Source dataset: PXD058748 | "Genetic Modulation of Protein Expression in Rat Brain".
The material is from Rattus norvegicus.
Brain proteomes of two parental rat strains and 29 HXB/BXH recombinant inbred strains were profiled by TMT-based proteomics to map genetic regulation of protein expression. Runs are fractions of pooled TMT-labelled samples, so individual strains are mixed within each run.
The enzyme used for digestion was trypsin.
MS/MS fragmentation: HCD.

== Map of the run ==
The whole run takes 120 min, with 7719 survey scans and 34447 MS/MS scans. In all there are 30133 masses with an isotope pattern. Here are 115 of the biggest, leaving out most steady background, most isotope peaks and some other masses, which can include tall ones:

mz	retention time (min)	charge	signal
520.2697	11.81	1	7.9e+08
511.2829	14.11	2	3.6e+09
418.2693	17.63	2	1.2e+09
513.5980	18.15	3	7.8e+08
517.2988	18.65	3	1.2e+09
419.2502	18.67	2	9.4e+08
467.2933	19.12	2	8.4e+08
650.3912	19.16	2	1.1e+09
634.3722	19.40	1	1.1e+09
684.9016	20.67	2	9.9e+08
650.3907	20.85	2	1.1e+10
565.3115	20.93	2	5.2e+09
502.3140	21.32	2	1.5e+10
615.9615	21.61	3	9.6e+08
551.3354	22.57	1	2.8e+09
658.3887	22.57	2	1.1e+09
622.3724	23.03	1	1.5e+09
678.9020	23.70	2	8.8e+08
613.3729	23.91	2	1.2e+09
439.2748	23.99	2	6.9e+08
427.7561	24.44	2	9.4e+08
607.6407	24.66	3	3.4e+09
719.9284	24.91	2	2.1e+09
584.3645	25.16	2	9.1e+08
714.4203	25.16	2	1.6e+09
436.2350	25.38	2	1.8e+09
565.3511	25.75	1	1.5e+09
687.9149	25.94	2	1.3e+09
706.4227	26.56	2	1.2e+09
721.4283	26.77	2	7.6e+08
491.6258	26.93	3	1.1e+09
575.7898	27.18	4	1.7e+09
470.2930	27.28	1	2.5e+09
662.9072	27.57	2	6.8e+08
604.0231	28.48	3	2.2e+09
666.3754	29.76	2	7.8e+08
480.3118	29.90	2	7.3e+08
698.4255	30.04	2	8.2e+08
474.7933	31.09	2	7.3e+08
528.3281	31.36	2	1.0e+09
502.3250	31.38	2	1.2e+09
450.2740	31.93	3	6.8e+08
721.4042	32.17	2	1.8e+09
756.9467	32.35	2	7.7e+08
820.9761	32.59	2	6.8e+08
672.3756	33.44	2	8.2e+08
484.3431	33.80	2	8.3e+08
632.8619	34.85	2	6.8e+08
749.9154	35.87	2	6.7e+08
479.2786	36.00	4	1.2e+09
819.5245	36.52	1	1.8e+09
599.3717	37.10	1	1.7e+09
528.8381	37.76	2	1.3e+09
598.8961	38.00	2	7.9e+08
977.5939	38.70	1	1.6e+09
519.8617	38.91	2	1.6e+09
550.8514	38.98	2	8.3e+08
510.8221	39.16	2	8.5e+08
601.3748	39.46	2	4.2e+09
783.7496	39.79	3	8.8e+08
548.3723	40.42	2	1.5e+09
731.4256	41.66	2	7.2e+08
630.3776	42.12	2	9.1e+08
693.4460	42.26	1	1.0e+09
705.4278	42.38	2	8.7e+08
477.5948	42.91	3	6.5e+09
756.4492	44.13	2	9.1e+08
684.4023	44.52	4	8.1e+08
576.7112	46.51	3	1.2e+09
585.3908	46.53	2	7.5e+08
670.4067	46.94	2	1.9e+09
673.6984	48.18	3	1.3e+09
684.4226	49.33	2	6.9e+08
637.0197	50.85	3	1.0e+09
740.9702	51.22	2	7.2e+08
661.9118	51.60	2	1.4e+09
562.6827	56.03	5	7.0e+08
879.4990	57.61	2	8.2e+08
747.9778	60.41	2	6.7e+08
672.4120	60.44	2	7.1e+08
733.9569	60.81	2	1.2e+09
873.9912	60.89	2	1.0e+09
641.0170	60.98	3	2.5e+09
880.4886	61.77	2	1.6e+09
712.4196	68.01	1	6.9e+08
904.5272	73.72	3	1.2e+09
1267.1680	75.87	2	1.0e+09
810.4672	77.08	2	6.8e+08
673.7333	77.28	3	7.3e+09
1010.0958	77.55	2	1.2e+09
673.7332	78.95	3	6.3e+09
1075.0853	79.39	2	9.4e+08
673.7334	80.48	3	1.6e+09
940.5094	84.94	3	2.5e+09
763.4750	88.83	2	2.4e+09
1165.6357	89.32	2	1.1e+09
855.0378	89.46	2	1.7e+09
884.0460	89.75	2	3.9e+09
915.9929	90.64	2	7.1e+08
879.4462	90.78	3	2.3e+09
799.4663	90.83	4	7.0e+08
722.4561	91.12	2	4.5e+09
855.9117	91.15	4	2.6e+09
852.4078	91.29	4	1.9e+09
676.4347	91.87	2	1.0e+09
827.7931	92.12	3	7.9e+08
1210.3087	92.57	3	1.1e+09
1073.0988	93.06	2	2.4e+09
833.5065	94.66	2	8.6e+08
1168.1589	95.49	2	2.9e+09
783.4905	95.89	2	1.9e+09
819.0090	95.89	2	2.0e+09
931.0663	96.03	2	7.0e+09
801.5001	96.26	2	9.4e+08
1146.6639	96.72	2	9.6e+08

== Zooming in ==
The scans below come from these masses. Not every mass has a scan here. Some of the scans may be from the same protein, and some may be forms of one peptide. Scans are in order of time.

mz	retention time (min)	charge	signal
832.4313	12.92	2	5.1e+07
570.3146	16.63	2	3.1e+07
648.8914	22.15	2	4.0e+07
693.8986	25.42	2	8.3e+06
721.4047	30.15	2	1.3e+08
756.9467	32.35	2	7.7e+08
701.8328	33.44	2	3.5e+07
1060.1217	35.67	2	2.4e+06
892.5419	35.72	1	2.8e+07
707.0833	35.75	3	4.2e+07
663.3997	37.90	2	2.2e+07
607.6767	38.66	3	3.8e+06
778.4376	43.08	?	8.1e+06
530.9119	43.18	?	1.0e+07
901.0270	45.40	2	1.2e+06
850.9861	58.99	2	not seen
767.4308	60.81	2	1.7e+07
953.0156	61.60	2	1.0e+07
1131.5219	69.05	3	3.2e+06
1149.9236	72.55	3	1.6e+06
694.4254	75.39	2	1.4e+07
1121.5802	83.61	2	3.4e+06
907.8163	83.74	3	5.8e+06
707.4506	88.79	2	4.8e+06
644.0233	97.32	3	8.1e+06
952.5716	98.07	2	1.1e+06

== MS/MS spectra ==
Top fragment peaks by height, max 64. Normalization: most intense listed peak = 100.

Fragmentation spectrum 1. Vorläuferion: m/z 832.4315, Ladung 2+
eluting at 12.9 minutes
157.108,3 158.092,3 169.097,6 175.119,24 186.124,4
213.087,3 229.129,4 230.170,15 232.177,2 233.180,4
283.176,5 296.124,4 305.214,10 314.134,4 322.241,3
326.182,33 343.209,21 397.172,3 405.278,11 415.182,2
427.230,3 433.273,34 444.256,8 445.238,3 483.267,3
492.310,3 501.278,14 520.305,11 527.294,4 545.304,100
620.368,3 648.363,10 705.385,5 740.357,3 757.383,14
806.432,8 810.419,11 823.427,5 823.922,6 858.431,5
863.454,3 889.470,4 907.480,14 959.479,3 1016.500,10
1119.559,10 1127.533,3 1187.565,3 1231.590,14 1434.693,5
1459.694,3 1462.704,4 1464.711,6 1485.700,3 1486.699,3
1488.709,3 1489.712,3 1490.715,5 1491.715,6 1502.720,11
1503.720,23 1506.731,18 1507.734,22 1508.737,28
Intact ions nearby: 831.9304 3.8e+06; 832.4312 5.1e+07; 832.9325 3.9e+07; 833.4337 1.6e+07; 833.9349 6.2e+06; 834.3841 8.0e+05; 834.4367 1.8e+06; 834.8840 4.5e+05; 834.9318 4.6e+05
Plausible peptides:
#1 (tmtpro)-QSQGTTPDTTPAR, probability 0.99
Annotated peaks: y5 at 545.304, b1 at 433.273, y3-NH3 at 326.182, y1 at 175.119, y3 at 343.209, y12 at 1231.590, b6 at 907.480, y7 at 757.383, a1 at 405.278, b2 at 520.305, b8 at 1119.559, y10 at 1016.500, intact tag at 305.214, b3 at 648.363, y4 at 444.256, b5 at 806.432, internal-PA at 169.097, prec-NH3(2+) at 823.922, b4 at 705.385, y8 at 858.431, prec-H2O(2+) at 823.427, internal-TPD-H2O at 296.124, y5-H2O at 527.294, b6-H2O at 889.470, y2-NH3 at 229.129, internal-TPD at 314.134, y7-NH3 at 740.357, a3 at 620.368, y9 at 959.479, internal-PD at 213.087, y4-NH3 at 427.230, a2 at 492.310, y1-NH3 at 158.092, y1-H2O at 157.108, y11-NH3 at 1127.533, internal-TTPD at 415.182

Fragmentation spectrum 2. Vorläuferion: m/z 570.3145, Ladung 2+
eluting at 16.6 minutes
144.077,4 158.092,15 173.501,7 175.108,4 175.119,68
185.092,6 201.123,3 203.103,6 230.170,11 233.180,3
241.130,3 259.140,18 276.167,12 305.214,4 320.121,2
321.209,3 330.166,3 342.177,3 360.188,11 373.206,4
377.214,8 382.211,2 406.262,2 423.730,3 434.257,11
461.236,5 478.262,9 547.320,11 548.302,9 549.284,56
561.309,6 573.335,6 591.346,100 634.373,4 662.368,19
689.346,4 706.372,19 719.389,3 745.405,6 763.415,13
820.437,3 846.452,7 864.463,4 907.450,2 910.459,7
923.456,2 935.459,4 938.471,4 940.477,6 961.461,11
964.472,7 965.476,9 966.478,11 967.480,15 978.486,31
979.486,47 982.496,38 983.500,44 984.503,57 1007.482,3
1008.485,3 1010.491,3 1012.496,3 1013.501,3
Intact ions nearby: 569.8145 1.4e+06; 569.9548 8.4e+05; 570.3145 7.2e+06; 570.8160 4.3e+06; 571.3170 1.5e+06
Plausible peptides:
#1 (tmtpro)-EDITTTR, probability 0.99
Annotated peaks: y5 at 591.346, y1 at 175.119, b2 at 549.284, y6 at 706.372, b3 at 662.368, y2-NH3 at 259.140, y1-NH3 at 158.092, b4 at 763.415, y2 at 276.167, y3-NH3 at 360.188, b1 at 434.257, y4 at 478.262, y3 at 377.214, b5-H2O at 846.452, prec-H2O(2+) at 561.309, b4-H2O at 745.405, internal-TT-H2O at 185.092, internal-TT at 203.103, y5-H2O at 573.335, y4-NH3 at 461.236, internal-TT-CO at 175.108, a3 at 634.373, intact tag at 305.214, b5 at 864.463, y6-NH3 at 689.346, internal-DIT at 330.166, a1 at 406.262

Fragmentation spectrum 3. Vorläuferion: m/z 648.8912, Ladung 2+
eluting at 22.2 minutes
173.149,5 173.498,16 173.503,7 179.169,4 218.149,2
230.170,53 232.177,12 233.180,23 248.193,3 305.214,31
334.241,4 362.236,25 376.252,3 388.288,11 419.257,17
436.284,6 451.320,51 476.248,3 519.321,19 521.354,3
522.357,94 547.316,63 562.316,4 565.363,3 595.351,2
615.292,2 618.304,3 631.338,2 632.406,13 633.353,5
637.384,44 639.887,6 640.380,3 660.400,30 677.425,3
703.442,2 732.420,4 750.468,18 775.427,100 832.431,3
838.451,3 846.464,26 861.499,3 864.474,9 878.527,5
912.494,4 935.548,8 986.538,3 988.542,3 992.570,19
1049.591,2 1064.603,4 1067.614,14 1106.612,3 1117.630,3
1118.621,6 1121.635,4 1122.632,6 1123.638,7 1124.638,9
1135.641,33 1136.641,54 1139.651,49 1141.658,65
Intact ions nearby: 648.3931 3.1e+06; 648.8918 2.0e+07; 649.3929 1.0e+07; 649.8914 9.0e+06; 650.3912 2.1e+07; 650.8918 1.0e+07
Plausible peptides:
#1 (tmtpro)-GGQIDAK(tmtpro), probability 0.99
Annotated peaks: b5 at 775.427, y2 at 522.357, b3 at 547.316, y1 at 451.320, y3 at 637.384, intact tag at 305.214, b4 at 660.400, b6 at 846.464, b1 at 362.236, a3 at 519.321, y4 at 750.468, b2 at 419.257, a4 at 632.406, y6 at 935.548, prec-H2O(2+) at 639.887, y5 at 878.527, a1 at 334.241, prec-NH3(2+) at 640.380, y5-NH3 at 861.499

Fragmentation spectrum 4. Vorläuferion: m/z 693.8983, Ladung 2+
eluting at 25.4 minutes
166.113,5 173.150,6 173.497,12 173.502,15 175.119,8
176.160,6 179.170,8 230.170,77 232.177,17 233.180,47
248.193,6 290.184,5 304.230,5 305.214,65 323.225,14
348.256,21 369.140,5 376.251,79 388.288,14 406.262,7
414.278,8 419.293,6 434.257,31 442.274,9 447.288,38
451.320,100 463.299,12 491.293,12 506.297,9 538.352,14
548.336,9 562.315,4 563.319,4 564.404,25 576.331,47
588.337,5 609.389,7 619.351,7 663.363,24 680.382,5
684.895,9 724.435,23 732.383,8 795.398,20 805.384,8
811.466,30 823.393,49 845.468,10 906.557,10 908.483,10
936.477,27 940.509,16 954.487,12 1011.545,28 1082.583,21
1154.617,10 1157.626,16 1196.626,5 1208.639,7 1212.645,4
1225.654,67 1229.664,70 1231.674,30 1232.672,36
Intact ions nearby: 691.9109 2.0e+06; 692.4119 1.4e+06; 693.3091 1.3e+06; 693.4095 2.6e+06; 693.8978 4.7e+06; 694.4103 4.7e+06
Plausible peptides:
#1 (tmtpro)-AAESC(cam)IK(tmtpro), probability 0.99
Annotated peaks: y1 at 451.320, b1 at 376.251, intact tag at 305.214, b5 at 823.393, b3 at 576.331, b2 at 447.288, y4 at 811.466, y6 at 1011.545, b6 at 936.477, y2 at 564.404, b4 at 663.363, y3 at 724.435, a1 at 348.256, a5 at 795.398, y5 at 940.509, a6 at 908.483, prec-H2O(2+) at 684.895, a3 at 548.336, b5-H2O at 805.384, a2 at 419.293

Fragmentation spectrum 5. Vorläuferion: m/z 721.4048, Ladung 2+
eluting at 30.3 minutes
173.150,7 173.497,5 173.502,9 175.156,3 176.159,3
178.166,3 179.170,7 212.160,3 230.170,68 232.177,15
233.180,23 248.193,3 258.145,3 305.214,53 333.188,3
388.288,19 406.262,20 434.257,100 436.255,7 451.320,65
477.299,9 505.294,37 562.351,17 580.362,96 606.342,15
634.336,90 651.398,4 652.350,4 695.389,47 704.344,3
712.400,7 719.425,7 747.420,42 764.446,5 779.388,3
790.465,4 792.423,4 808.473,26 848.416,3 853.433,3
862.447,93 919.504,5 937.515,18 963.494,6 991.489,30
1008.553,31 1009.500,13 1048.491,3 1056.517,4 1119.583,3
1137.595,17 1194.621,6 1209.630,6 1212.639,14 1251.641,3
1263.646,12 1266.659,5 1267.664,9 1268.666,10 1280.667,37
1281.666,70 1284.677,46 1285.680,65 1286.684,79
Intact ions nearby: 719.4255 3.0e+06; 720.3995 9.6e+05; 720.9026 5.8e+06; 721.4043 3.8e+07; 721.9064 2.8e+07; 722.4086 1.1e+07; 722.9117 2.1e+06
Plausible peptides:
#1 (tmtpro)-EAELDEK(tmtpro), probability 0.99
Annotated peaks: b1 at 434.257, y2 at 580.362, b5 at 862.447, b3 at 634.336, y1 at 451.320, intact tag at 305.214, y3 at 695.389, b4 at 747.420, b2 at 505.294, y6 at 1008.553, b6 at 991.489, y4 at 808.473, a1 at 406.262, y5 at 937.515, y2-H2O at 562.351, a3 at 606.342, a2 at 477.299, a4 at 719.425, prec-H2O(2+) at 712.400, a6 at 963.494, y5-H2O at 919.504, y4-H2O at 790.465

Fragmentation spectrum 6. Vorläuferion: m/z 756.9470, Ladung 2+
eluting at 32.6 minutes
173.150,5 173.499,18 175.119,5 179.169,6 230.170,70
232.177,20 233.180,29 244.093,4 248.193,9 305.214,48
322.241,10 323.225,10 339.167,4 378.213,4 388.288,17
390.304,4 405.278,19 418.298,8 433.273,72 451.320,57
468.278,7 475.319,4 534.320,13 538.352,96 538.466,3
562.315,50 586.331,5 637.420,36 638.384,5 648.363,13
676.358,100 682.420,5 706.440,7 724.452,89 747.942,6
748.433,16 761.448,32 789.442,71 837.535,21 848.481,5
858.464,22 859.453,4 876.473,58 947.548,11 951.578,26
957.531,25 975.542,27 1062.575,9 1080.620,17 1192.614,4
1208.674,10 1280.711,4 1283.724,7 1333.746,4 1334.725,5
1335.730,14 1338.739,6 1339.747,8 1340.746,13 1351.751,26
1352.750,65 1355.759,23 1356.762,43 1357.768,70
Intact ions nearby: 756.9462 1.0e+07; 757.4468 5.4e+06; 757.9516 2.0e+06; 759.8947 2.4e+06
Plausible peptides:
#1 (tmtpro)-EQNISVSK(tmtpro), probability 0.50
#2 (tmtpro)-QEINSVSK(tmtpro), probability 0.10
#3 (tmtpro)-EQINSVSK(tmtpro), probability 0.10
#4 other, probability 0.30
The peaks leave doubt about the order of one residue pair.
Annotated peaks (top candidate): b3 at 676.358, y2 at 538.352, y4 at 724.452, b4 at 789.442, b5 at 876.473, y1 at 451.320, b2 at 562.315, intact tag at 305.214, y3 at 637.420, a4 at 761.448, b6 at 975.542, y6 at 951.578, b6-H2O at 957.531, b5-H2O at 858.464, y5 at 837.535, prec-NH3(2+) at 748.433, a3 at 648.363, a2 at 534.320, a6 at 947.548, b7 at 1062.575, y4-H2O at 706.440, prec-H2O(2+) at 747.942, a5 at 848.481, b5-NH3 at 859.453

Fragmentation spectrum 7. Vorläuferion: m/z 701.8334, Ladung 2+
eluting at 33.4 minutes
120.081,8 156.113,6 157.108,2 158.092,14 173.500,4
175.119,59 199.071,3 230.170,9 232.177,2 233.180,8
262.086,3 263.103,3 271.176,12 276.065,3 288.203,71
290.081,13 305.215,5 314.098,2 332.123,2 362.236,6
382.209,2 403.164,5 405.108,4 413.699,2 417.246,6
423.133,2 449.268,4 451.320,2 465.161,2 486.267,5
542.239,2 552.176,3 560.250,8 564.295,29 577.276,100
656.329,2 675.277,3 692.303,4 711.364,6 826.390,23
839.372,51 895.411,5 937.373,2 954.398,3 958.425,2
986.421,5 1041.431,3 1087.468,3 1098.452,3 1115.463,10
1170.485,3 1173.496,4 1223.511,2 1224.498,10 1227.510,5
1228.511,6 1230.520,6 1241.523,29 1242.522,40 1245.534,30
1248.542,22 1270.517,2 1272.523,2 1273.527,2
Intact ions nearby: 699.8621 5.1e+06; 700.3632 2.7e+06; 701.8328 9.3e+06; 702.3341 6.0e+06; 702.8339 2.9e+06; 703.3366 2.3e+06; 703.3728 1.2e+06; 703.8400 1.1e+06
Plausible peptides:
#1 (tmtpro)-GSDFDC(cam)ELR, probability 0.99
Annotated peaks: y4 at 577.276, y2 at 288.203, y1 at 175.119, y6 at 839.372, b3 at 564.295, b5 at 826.390, y1-NH3 at 158.092, internal-C(cam)E at 290.081, y2-NH3 at 271.176, b7 at 1115.463, imm. F at 120.081, y4-NH3 at 560.250, b4 at 711.364, y3 at 417.246, b1 at 362.236, b6 at 986.421, intact tag at 305.215, internal-C(cam)EL at 403.164, y5 at 692.303, internal-DC(cam)E at 405.108, b2 at 449.268, internal-DC(cam) at 276.065, a7 at 1087.468, y5-NH3 at 675.277, y8 at 1041.431, internal-DF at 263.103, y7 at 954.398, internal-C(cam)E-CO at 262.086, internal-FDC(cam)E at 552.176, a6 at 958.425, internal-FDC(cam) at 423.133, internal-SDFD at 465.161, y7-NH3 at 937.373, y1-H2O at 157.108

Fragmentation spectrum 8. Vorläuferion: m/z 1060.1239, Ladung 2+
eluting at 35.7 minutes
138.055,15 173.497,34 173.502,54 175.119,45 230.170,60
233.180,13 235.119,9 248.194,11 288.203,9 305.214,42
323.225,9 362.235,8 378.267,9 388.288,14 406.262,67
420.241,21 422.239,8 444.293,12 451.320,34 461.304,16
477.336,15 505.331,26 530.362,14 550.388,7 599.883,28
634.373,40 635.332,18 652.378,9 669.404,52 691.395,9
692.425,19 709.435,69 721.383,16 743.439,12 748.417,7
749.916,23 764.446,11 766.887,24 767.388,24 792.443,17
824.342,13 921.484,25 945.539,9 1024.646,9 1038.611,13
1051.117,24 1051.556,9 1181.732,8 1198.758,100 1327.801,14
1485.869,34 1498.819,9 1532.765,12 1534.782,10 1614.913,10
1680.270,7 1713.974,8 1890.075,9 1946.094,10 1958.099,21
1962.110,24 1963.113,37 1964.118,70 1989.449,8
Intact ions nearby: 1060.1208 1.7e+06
Plausible peptides:
#1 (tmtpro)-TVEGTEPK(tmtpro)PQGVIR, probability 0.99
Annotated peaks: y8 at 1198.758, b1 at 406.262, y6 at 669.404, y1 at 175.119, intact tag at 305.214, b3 at 634.373, y11 at 1485.869, y8(2+) at 599.883, b2 at 505.331, b6 at 921.484, prec-H2O(2+) at 1051.117, b5 at 792.443, a2 at 477.336, internal-PK(tmtpro) at 530.362, y9 at 1327.801, y4 at 444.293, y11(2+) at 743.439, a5 at 764.446, y12 at 1614.913, a1 at 378.267, y6-NH3 at 652.378, b4 at 691.395, y2 at 288.203, y8-NH3 at 1181.732, y13 at 1713.974

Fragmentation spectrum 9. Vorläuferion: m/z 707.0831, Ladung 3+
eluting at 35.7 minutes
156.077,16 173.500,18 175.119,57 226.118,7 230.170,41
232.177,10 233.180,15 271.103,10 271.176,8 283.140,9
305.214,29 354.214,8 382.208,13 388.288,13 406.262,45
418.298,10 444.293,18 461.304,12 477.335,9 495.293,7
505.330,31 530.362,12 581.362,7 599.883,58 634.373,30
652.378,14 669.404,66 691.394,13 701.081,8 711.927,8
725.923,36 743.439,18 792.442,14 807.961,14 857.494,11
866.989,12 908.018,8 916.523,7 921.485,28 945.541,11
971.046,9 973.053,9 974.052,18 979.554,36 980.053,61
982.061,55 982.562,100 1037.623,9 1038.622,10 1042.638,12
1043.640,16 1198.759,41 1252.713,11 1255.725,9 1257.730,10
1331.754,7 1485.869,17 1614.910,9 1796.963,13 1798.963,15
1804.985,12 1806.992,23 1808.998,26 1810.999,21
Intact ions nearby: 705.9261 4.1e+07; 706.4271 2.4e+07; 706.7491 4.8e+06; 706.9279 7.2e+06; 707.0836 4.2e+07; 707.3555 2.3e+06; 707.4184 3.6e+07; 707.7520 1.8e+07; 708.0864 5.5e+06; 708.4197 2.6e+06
Same neutral mass as scan 8, in a different charge state and at about the same time. The peaks in common include scan 8's y1, y4, y6, y8, y8(2+), y11, y11(2+) and y12.
Plausible peptides:
#1 (tmtpro)-TVEGTEPK(tmtpro)PQGVIR, probability 0.99
Annotated peaks: y6 at 669.404, y8(2+) at 599.883, y1 at 175.119, b1 at 406.262, y8 at 1198.759, b8(2+) at 725.923, b2 at 505.330, b3 at 634.373, intact tag at 305.214, b6 at 921.485, y11(2+) at 743.439, y4 at 444.293, y11 at 1485.869, y12(2+) at 807.961, b5 at 792.442, y6-NH3 at 652.378, b4 at 691.394, internal-PQGV at 382.208, internal-PK(tmtpro) at 530.362, b11(2+) at 866.989, y13(2+) at 857.494, a2 at 477.335, y12 at 1614.910, internal-PQG at 283.140, b12-NH3(2+) at 908.018, prec-H2O(3+) at 701.081, y2-NH3 at 271.176, b12(2+) at 916.523, internal-PQGVI at 495.293, internal-PQ at 226.118

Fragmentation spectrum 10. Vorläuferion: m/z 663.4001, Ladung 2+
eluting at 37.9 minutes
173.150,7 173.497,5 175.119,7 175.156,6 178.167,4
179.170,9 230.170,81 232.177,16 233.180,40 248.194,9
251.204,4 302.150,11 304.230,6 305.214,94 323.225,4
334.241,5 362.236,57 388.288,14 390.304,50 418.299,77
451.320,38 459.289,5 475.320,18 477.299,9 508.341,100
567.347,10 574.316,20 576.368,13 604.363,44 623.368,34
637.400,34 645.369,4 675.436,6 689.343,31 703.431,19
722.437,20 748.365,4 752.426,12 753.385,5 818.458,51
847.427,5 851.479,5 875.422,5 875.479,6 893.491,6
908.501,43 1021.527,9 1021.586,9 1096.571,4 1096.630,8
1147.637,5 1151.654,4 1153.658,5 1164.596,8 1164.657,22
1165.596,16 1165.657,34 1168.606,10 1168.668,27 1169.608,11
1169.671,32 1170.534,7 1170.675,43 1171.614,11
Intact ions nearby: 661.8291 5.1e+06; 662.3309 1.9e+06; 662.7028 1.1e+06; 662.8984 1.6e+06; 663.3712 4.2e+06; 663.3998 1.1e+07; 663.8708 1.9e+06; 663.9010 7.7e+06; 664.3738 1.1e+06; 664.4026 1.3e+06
Plausible peptides:
#1 (tmtpro)-IGEVDGK(tmtpro), probability 0.50
#2 (tmtpro)-LGEVDGK(tmtpro), probability 0.50
Mass alone cannot separate the I and L versions.
Annotated peaks (top candidate): y2 at 508.341, intact tag at 305.214, b1 at 418.299, b5 at 818.458, a1 at 390.304, b3 at 604.363, y6 at 908.501, y1 at 451.320, y3 at 623.368, y4 at 722.437, b4 at 703.431, b2 at 475.320, a3 at 576.368, b6 at 875.479, a4 at 675.436, y5 at 851.479

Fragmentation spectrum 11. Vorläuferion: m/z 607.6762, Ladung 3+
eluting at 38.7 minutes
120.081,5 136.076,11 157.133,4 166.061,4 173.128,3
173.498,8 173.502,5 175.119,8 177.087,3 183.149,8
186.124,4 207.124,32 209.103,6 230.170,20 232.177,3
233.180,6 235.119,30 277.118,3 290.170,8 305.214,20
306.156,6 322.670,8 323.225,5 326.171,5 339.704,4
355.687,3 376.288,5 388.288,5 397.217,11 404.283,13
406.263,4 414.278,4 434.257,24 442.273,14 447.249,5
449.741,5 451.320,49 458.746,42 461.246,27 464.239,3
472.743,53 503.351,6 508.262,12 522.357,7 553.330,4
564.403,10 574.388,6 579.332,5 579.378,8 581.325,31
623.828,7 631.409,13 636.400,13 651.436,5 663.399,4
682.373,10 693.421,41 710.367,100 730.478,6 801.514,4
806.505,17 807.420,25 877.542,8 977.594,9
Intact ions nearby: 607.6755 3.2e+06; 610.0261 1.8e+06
Plausible peptides:
#1 (tmtpro)-EFEPHAIGGGAK(tmtpro), probability 0.99
Annotated peaks: b3 at 710.367, b5(2+) at 472.743, y1 at 451.320, y5 at 693.421, internal-PH-CO at 207.124, b2 at 581.325, internal-PH at 235.119, b4 at 807.420, b1 at 434.257, intact tag at 305.214, y6 at 806.505, y4 at 636.400, b6(2+) at 508.262, a3 at 682.373, y7 at 877.542, y3 at 579.378, y2 at 522.357, internal-HA at 209.103, internal-PHA at 306.156, imm. F at 120.081, a2 at 553.330, a1 at 406.263, internal-FE at 277.118

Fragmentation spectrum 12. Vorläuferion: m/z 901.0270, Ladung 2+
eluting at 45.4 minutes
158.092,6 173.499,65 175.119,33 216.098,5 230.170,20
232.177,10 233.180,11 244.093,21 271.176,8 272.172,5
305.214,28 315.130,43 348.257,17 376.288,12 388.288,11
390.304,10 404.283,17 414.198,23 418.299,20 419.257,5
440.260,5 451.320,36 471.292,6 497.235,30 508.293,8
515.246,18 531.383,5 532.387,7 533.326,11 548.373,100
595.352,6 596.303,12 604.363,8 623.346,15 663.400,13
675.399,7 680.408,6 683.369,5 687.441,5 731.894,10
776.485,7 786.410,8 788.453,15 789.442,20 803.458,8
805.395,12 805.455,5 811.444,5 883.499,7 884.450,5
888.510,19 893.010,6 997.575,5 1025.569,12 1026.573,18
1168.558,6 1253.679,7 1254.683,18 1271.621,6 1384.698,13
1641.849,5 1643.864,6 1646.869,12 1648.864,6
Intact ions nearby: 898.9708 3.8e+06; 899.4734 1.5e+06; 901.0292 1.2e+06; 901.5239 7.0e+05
Plausible peptides:
#1 (tmtpro)-VEAANVHIDPK(tmtpro), probability 0.99
Annotated peaks: y2 at 548.373, y1 at 451.320, intact tag at 305.214, b5 at 789.442, b6 at 888.510, b1 at 404.283, y3 at 663.400, a1 at 376.288, b7 at 1025.569, b2 at 533.326, b3 at 604.363, b9 at 1253.679, y4 at 776.485, b4 at 675.399, a7 at 997.575

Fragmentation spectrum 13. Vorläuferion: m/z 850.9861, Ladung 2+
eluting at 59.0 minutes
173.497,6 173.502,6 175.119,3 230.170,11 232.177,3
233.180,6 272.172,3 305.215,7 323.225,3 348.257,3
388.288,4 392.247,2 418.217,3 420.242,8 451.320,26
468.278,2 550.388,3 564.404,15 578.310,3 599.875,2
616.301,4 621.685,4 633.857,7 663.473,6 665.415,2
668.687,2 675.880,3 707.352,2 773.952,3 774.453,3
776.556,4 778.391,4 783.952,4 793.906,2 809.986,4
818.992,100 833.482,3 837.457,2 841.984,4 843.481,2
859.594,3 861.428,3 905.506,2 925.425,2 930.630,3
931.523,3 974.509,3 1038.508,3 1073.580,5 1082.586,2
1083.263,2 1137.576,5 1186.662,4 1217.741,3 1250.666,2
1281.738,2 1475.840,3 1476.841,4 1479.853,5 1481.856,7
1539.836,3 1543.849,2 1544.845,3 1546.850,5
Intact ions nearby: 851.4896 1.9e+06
Plausible peptides:
#1 (tmtpro)-DGTEAM(ox)LVLK(tmtpro), probability 0.90
Annotated peaks: prec-CH4SO(2+) at 818.992, y1 at 451.320, y2 at 564.404, b1 at 420.242, intact tag at 305.215, y3 at 663.473, b8-CH4SO at 1073.580, b8 at 1137.576, prec-H2O(2+) at 841.984, b5 at 778.391, b9-CH4SO at 1186.662, y4 at 776.556, b6-CH4SO at 861.428, y9-CH4SO at 1217.741, b7-CH4SO at 974.509, b3 at 578.310, y6-CH4SO at 930.630, b7 at 1038.508, y5-CH4SO at 859.594, b6 at 925.425, b4 at 707.352, y9 at 1281.738, b9 at 1250.666, a1 at 392.247

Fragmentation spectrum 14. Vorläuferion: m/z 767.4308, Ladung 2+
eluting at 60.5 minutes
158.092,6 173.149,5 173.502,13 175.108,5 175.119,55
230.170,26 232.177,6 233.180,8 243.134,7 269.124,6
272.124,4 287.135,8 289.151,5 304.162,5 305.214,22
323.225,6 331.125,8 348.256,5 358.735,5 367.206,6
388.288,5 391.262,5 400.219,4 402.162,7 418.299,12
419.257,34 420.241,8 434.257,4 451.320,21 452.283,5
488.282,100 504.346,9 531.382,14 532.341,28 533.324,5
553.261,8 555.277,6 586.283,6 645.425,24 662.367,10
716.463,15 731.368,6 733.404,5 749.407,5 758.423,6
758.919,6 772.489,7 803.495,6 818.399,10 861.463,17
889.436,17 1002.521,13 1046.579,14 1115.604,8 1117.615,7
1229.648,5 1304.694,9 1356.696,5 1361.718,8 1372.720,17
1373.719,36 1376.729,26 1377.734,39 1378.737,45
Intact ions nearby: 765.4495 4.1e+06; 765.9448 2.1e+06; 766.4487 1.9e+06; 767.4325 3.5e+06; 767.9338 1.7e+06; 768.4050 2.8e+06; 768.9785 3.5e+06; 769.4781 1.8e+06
Plausible peptides:
#1 (tmtpro)-NLLASGADAIER, probability 0.99
Annotated peaks: y4 at 488.282, y1 at 175.119, b1 at 419.257, b2 at 532.341, b3 at 645.425, intact tag at 305.214, y9 at 889.436, b4 at 716.463, b8 at 1046.579, y10 at 1002.521, y8 at 818.399, a2 at 504.346, internal-SGAD at 331.125, y11 at 1115.604, y2-NH3 at 287.135, b9 at 1117.615, internal-IE at 243.134, prec-NH3(2+) at 758.919, y5-NH3 at 586.283, y7 at 731.368, prec-H2O(2+) at 758.423, y1-NH3 at 158.092, b5 at 803.495, a1 at 391.262, y2 at 304.162, y3-NH3 at 400.219

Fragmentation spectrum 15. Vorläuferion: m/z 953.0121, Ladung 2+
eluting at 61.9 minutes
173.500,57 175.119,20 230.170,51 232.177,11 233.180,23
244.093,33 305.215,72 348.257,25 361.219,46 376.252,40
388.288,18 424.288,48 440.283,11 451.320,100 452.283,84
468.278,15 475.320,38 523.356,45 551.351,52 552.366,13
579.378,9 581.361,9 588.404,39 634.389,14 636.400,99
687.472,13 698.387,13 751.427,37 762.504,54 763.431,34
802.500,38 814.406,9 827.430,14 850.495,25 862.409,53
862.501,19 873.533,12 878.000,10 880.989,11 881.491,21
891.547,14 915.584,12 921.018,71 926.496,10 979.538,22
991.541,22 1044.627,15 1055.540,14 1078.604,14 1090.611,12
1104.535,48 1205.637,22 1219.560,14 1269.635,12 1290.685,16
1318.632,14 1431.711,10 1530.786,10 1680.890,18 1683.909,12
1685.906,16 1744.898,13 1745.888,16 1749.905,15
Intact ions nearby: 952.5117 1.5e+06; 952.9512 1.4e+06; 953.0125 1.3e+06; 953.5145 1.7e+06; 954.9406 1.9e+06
Plausible peptides:
#1 (tmtpro)-FVM(ox)EVEVDGQK(tmtpro), probability 0.90
Annotated peaks: y1 at 451.320, y3 at 636.400, b1 at 452.283, intact tag at 305.215, prec-CH4SO(2+) at 921.018, b2 at 551.351, a1 at 424.288, a2 at 523.356, y4 at 751.427, b4-CH4SO at 763.431, y5 at 850.495, y6 at 979.538, b6-CH4SO at 991.541, b8-CH4SO at 1205.637, b5-CH4SO at 862.501, y9-CH4SO at 1290.685, b6 at 1055.540, y7 at 1078.604, b3-CH4SO at 634.389, b4 at 827.430, b3 at 698.387, b7-CH4SO at 1090.611, b8 at 1269.635, b5 at 926.496, y2 at 579.378
Likely also present: (tmtpro)-AVLVDLEPGTMDSVR [z=2] - y1 at 175.119, y3 at 361.219, b2 at 475.320, b3 at 588.404, b4 at 687.472, b5 at 802.500, y8 at 862.409, b6 at 915.584, b7 at 1044.627, y10 at 1104.535, y11 at 1219.560, y12 at 1318.632, y13 at 1431.711, y14 at 1530.786

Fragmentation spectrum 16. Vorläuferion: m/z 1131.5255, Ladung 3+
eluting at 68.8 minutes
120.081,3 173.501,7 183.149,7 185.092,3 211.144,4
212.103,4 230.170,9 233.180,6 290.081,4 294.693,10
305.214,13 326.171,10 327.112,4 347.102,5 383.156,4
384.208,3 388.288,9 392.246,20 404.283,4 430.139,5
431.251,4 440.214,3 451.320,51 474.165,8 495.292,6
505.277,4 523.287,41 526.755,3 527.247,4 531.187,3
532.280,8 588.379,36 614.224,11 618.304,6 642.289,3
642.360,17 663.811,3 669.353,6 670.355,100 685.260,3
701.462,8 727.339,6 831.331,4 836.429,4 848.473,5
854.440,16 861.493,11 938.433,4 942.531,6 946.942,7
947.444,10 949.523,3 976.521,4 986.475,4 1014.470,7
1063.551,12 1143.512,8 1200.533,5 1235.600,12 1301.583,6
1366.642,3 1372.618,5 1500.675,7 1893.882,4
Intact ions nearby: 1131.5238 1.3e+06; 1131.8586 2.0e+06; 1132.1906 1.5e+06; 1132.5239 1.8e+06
Plausible peptides:
#1 (tmtpro)-SMFPSC(cam)EGTAQPLDNSMGDSDC(cam)LHK(tmtpro), probability 0.99
Annotated peaks: b3 at 670.355, y1 at 451.320, b2 at 523.287, y2 at 588.379, b1 at 392.246, a3 at 642.360, b5 at 854.440, intact tag at 305.214, y6 at 1063.551, y8 at 1235.600, y4 at 861.493, y14(2+) iso1 at 947.444, internal-PLD at 326.171, y2(2+) at 294.693, b7 at 1143.512, y6(2+) at 532.280, internal-PSC(cam)E at 474.165, y3 at 701.462, y14(2+) at 946.942, b11 at 1500.675, internal-PL-CO at 183.149, b6 at 1014.470, a2 at 495.292, b9 at 1301.583, y10(2+) at 727.339, y8(2+) at 618.304, b10 at 1372.618, b8 at 1200.533, internal-C(cam)EG at 347.102, y4(2+) at 431.251, b2-H2O at 505.277, y5 at 976.521, b5-H2O at 836.429, a6 at 986.475, internal-PL at 211.144, y14-NH3(2+) at 938.433, internal-PLDNS at 527.247, internal-C(cam)E at 290.081, internal-PS at 185.092, internal-PLDN at 440.214, imm. F at 120.081, internal-PSC(cam)EG at 531.187, y9 at 1366.642

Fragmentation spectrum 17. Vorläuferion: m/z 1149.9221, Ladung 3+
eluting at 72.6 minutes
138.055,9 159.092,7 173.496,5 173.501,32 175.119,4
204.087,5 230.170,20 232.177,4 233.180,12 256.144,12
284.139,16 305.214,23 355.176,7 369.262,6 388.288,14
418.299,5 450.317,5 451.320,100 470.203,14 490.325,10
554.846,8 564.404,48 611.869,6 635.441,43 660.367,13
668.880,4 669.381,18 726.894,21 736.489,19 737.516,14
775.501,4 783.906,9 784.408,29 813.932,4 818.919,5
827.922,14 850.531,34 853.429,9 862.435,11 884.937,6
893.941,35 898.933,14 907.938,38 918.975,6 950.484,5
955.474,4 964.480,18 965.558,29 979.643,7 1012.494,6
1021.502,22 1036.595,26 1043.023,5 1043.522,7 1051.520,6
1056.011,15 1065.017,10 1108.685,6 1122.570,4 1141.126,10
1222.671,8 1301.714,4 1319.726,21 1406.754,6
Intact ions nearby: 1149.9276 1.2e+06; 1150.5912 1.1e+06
Plausible peptides:
#1 (tmtpro)-K(tmtpro)LEENDDDSC(cam)LNSPWADNTALK(tmtpro), probability 0.99
Annotated peaks: y1 at 451.320, y2 at 564.404, y3 at 635.441, b10(2+) at 907.938, y5 at 850.531, y6 at 965.558, b8(2+) at 784.408, y7 at 1036.595, intact tag at 305.214, b12(2+) at 1021.502, y9 at 1319.726, b7(2+) at 726.894, y4 at 736.489, b11(2+) at 964.480, b6(2+) at 669.381, internal-PW at 284.139, y16(2+) at 1056.011, b9(2+) at 827.922, b1 at 737.516, b10-H2O(2+) at 898.933, internal-PWAD at 470.203, y9(2+) at 660.367, internal-PW-CO at 256.144, b13(2+) at 1065.017, b3(2+) at 490.325, b4(2+) at 554.846, y8 at 1222.671, b3 at 979.643, internal-PWA at 355.176, imm. W at 159.092, b5(2+) at 611.869, b1(2+) at 369.262, b12-H2O(2+) at 1012.494, y10 at 1406.754, b4 at 1108.685, b9-H2O(2+) at 818.919, b11-H2O(2+) at 955.474, y9-H2O at 1301.714

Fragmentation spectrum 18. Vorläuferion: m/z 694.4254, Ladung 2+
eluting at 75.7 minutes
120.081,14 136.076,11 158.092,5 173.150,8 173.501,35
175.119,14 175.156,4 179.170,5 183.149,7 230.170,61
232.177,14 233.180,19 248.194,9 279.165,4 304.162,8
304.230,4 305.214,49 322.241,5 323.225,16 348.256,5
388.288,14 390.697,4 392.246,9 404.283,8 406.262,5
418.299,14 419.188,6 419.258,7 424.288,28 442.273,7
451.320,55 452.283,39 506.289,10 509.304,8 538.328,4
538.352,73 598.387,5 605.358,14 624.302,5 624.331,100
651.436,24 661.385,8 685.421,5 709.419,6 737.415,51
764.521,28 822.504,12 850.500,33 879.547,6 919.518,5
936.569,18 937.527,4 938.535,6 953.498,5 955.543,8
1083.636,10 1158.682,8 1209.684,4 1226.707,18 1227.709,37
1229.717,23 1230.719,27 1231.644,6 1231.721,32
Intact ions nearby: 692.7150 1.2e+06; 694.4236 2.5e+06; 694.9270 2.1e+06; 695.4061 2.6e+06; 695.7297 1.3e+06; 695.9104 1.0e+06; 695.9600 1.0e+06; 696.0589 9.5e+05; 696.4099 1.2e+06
Plausible peptides:
#1 (tmtpro)-FGDLISK(tmtpro), probability 0.99
Annotated peaks: b3 at 624.331, y2 at 538.352, y1 at 451.320, b4 at 737.415, intact tag at 305.214, b1 at 452.283, b5 at 850.500, a1 at 424.288, y4 at 764.521, y3 at 651.436, y6 at 936.569, imm. F at 120.081, a5 at 822.504, b2 at 509.304, a4 at 709.419, y5 at 879.547, b6-H2O at 919.518, prec-H2O(2+) at 685.421, b6 at 937.527

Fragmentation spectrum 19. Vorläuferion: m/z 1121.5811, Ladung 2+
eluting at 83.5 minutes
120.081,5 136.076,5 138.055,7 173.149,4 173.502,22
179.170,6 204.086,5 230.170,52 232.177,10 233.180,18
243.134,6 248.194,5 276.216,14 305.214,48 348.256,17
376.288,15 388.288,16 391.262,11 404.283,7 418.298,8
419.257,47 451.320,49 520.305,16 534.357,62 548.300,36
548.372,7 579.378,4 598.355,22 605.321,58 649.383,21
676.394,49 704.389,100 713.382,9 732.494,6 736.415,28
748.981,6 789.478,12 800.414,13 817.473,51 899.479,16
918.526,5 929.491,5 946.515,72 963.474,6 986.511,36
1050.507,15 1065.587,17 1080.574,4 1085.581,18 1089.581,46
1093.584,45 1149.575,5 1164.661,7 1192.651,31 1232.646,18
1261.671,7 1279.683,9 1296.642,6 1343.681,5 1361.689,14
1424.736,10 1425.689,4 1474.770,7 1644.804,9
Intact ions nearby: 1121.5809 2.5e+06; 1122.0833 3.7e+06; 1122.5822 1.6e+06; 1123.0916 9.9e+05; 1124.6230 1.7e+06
Plausible peptides:
#1 (tmtpro)-NEGVIEFVSYSDM(ox)K(tmtpro), probability 0.99
Annotated peaks: b4 at 704.389, b6 at 946.515, y2-CH4SO at 534.357, b3 at 605.321, b5 at 817.473, y1 at 451.320, a4 at 676.394, intact tag at 305.214, b1 at 419.257, prec-CH4SO(2+) at 1089.581, b7 at 1093.584, y6-CH4SO at 986.511, b2 at 548.300, b8 at 1192.651, y4-CH4SO at 736.415, y2 at 598.355, y3-CH4SO at 649.383, y7-CH4SO at 1085.581, y8-CH4SO at 1232.646, a7 at 1065.587, a2 at 520.305, y5-CH4SO at 899.479, y6 at 1050.507, y9-CH4SO at 1361.689, y4 at 800.414, a5 at 789.478, a1 at 391.262, b10-H2O at 1424.736, b9 at 1279.683, b12 at 1644.804, y3 at 713.382, y10-CH4SO at 1474.770, a8 at 1164.661, b9-H2O at 1261.671, y8 at 1296.642, y5 at 963.474, internal-IE at 243.134, a6 at 918.526, imm. F at 120.081, b6-NH3 at 929.491, y7 at 1149.575, imm. Y at 136.076, y9 at 1425.689

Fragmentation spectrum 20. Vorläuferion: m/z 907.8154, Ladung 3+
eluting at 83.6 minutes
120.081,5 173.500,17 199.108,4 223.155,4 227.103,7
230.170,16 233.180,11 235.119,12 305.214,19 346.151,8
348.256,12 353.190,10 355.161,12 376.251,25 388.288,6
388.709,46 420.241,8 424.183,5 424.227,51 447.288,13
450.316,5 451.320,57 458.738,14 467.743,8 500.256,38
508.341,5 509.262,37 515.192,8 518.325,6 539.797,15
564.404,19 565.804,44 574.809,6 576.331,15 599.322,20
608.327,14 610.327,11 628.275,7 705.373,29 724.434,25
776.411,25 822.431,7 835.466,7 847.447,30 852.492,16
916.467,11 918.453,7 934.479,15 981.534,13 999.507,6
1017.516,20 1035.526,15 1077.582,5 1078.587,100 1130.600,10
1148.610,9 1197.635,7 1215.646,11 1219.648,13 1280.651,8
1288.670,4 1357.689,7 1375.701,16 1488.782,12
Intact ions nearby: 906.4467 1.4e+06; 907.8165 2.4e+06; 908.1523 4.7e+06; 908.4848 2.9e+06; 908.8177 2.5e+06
Plausible peptides:
#1 (tmtpro)-AAEEAASTLASSIHPEQC(cam)IK(tmtpro), probability 0.99
Annotated peaks: y6 at 1078.587, y1 at 451.320, b6 at 847.447, b4 at 705.373, b1 at 376.251, y3 at 724.434, b5 at 776.411, y7-H2O(2+) at 599.322, b8-H2O at 1017.516, intact tag at 305.214, y2 at 564.404, b12-H2O at 1375.701, y4 at 852.492, y6(2+) at 539.797, b7 at 934.479, b8 at 1035.526, b3 at 576.331, y7(2+) at 608.327, b2 at 447.288, y5 at 981.534, b10 at 1219.648, a1 at 348.256, b13-H2O at 1488.782, internal-HP at 235.119, internal-PEQ at 355.161, b7-H2O at 916.467, y7 at 1215.646, b9-H2O at 1130.600, b9 at 1148.610, internal-PEQC(cam) at 515.192, y4-NH3 at 835.466, y7-H2O at 1197.635, internal-PE at 227.103, internal-PEQC(cam)I at 628.275, b14(2+) at 822.431, b17(2+) at 999.507, internal-PE-CO at 199.108, b11-H2O at 1288.670

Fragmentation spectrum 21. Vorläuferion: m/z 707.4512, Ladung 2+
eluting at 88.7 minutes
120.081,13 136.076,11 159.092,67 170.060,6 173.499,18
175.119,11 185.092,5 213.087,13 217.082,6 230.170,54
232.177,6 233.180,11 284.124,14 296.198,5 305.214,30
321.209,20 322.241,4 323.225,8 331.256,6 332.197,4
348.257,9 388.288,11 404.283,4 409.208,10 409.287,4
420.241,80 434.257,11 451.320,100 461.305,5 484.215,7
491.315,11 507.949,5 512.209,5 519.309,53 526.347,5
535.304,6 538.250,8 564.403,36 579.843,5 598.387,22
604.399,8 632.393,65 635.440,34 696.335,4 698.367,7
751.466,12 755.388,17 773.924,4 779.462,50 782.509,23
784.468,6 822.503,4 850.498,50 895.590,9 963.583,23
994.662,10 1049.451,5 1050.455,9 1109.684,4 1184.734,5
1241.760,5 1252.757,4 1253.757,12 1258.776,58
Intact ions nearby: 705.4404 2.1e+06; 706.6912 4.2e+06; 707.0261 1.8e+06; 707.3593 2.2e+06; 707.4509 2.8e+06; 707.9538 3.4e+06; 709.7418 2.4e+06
Plausible peptides:
#1 (tmtpro)-DVLFAIK(tmtpro), probability 0.99
Annotated peaks: y1 at 451.320, b1 at 420.241, b3 at 632.393, b2 at 519.309, b4 at 779.462, b5 at 850.498, y2 at 564.403, y3 at 635.440, intact tag at 305.214, y4 at 782.509, b6 at 963.583, imm. F at 120.081, a4 at 751.466, a2 at 491.315, y6 at 994.662, y5 at 895.590, a3 at 604.399, internal-LFA at 332.197, a5 at 822.503

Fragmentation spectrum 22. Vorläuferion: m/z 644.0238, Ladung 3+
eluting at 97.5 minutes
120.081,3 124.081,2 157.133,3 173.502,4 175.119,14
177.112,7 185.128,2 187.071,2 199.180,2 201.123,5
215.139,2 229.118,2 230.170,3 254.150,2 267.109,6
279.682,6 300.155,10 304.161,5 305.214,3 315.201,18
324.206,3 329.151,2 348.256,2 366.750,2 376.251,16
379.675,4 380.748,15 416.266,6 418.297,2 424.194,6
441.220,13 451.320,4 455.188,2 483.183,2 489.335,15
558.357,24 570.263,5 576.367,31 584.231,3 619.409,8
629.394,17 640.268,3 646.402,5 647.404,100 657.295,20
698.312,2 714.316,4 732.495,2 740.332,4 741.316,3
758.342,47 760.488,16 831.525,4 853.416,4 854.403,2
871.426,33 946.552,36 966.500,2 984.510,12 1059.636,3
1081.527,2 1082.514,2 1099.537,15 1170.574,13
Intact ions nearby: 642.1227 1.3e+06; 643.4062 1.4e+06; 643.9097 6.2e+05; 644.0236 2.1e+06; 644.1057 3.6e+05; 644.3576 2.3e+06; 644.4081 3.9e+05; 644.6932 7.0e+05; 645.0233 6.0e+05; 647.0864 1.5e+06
Plausible peptides:
#1 (tmtpro)-ALSAIADLLTSEHER, probability 0.99
Annotated peaks: b4 at 647.404, y6 at 758.342, b7 at 946.552, y7 at 871.426, b3 at 576.367, b3-H2O at 558.357, y5 at 657.295, b4-H2O at 629.394, b5 at 760.488, b1 at 376.251, b2 at 489.335, y9 at 1099.537, y1 at 175.119, y3 at 441.220, y10 at 1170.574, y8 at 984.510, internal-IAD at 300.155, a4 at 619.409, y3-NH3 at 424.194, internal-EH at 267.109, y4 at 570.263, internal-LS at 201.123, y2 at 304.161, y6(2+) at 379.675, y6-H2O at 740.332, b6 at 831.525, y7-H2O at 853.416, y6-NH3 at 741.316, intact tag at 305.214, b8 at 1059.636, y5-NH3 at 640.268, internal-AI-CO at 157.133, internal-TSEH at 455.188, internal-LT at 215.139, internal-AI at 185.128, a1 at 348.256, y9-NH3 at 1082.514, y8-H2O at 966.500, internal-AD at 187.071, internal-DL at 229.118, y5(2+) at 329.151, a5 at 732.495, y7-NH3 at 854.403, internal-SEHE at 483.183, y9-H2O at 1081.527

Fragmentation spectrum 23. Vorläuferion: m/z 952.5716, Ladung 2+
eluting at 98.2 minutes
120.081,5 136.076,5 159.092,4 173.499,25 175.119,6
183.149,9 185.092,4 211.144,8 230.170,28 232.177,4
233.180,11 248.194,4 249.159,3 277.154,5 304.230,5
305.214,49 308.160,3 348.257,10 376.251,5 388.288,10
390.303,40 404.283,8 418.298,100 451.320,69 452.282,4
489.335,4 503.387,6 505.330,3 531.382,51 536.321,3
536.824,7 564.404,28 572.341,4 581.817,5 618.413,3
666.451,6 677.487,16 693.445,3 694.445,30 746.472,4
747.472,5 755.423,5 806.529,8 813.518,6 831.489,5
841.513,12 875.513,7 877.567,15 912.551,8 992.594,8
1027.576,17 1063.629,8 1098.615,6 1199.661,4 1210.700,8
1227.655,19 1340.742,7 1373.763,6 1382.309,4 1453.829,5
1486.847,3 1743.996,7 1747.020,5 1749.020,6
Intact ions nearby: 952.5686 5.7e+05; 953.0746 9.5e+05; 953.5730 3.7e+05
Plausible peptides:
#1 (tmtpro)-IIYFADAELLK(tmtpro), probability 0.99
Annotated peaks: b1 at 418.298, y1 at 451.320, b2 at 531.382, intact tag at 305.214, a1 at 390.303, b3 at 694.445, y2 at 564.404, b8 at 1227.655, b6 at 1027.576, y3 at 677.487, y5 at 877.567, b4 at 841.513, y7 at 1063.629, b5 at 912.551, y4 at 806.529, y8 at 1210.700, y6 at 992.594, b9 at 1340.742, a2 at 503.387, b7 at 1098.615, a3 at 666.451, y9 at 1373.763, a4 at 813.518, internal-IY at 277.154, imm. Y at 136.076, b10 at 1453.829, imm. F at 120.081, a8 at 1199.661, y10 at 1486.847, internal-IY-CO at 249.159

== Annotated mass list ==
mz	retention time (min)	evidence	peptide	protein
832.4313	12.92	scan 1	(tmtpro)-QSQGTTPDTTPAR	Ank2
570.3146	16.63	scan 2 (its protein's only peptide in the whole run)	(tmtpro)-EDITTTR	Ptprs (rests on one peptide)
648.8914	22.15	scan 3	(tmtpro)-GGQIDAK(tmtpro)	Ank2
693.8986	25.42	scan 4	(tmtpro)-AAESC(cam)IK(tmtpro)	Cnr1
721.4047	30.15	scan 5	(tmtpro)-EAELDEK(tmtpro)	Ank2
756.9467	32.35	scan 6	(tmtpro)-EQNISVSK(tmtpro) (only a guess)	-
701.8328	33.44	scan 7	(tmtpro)-GSDFDC(cam)ELR	Hnrnpk
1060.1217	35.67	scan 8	(tmtpro)-TVEGTEPK(tmtpro)PQGVIR	Ank2
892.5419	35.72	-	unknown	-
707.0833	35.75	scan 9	(tmtpro)-TVEGTEPK(tmtpro)PQGVIR	Ank2
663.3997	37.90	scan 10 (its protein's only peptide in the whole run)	(tmtpro)-IGEVDGK(tmtpro) (I or L uncertain)	Dock4 (rests on one peptide)
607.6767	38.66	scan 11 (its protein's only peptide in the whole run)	(tmtpro)-EFEPHAIGGGAK(tmtpro)	Scfd2 (rests on one peptide)
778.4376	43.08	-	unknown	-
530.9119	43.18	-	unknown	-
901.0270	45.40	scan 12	(tmtpro)-VEAANVHIDPK(tmtpro)	Cdh11
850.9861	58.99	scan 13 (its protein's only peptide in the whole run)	(tmtpro)-DGTEAM(ox)LVLK(tmtpro)	Pigu (rests on one peptide)
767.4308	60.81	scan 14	(tmtpro)-NLLASGADAIER	Abcd2
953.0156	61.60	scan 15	(tmtpro)-FVM(ox)EVEVDGQK(tmtpro)	Strbp (or a close relative)
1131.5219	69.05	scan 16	(tmtpro)-SMFPSC(cam)EGTAQPLDNSMGDSDC(cam)LHK(tmtpro)	Cnr1
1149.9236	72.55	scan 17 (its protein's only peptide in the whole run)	(tmtpro)-K(tmtpro)LEENDDDSC(cam)LNSPWADNTALK(tmtpro)	Cfap298 (rests on one peptide)
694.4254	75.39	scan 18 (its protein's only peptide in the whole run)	(tmtpro)-FGDLISK(tmtpro)	Slc4a3 (rests on one peptide)
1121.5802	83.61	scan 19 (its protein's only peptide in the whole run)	(tmtpro)-NEGVIEFVSYSDM(ox)K(tmtpro)	Srsf4 (rests on one peptide)
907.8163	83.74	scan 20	(tmtpro)-AAEEAASTLASSIHPEQC(cam)IK(tmtpro)	Clasp1
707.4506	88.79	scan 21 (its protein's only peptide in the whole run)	(tmtpro)-DVLFAIK(tmtpro)	Coch (rests on one peptide)
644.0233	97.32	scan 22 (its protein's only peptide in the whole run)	(tmtpro)-ALSAIADLLTSEHER	Ctnnd1 (rests on one peptide)
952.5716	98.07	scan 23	(tmtpro)-IIYFADAELLK(tmtpro)	Trip12

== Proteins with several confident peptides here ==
- Scans 1, 3, 5, 8 and 9: 4 peptides of Ankyrin 2 (Ank2, A0A0G2KAS9). These scans cover residues 13-19, 304-310, 2403-2416 and 3085-3097 of its 4013 residues.
- Scans 4 and 16: 2 peptides of Cannabinoid receptor 1 (Cnr1, P20272). These scans cover residues 411-435 and 446-452 of its 473 residues.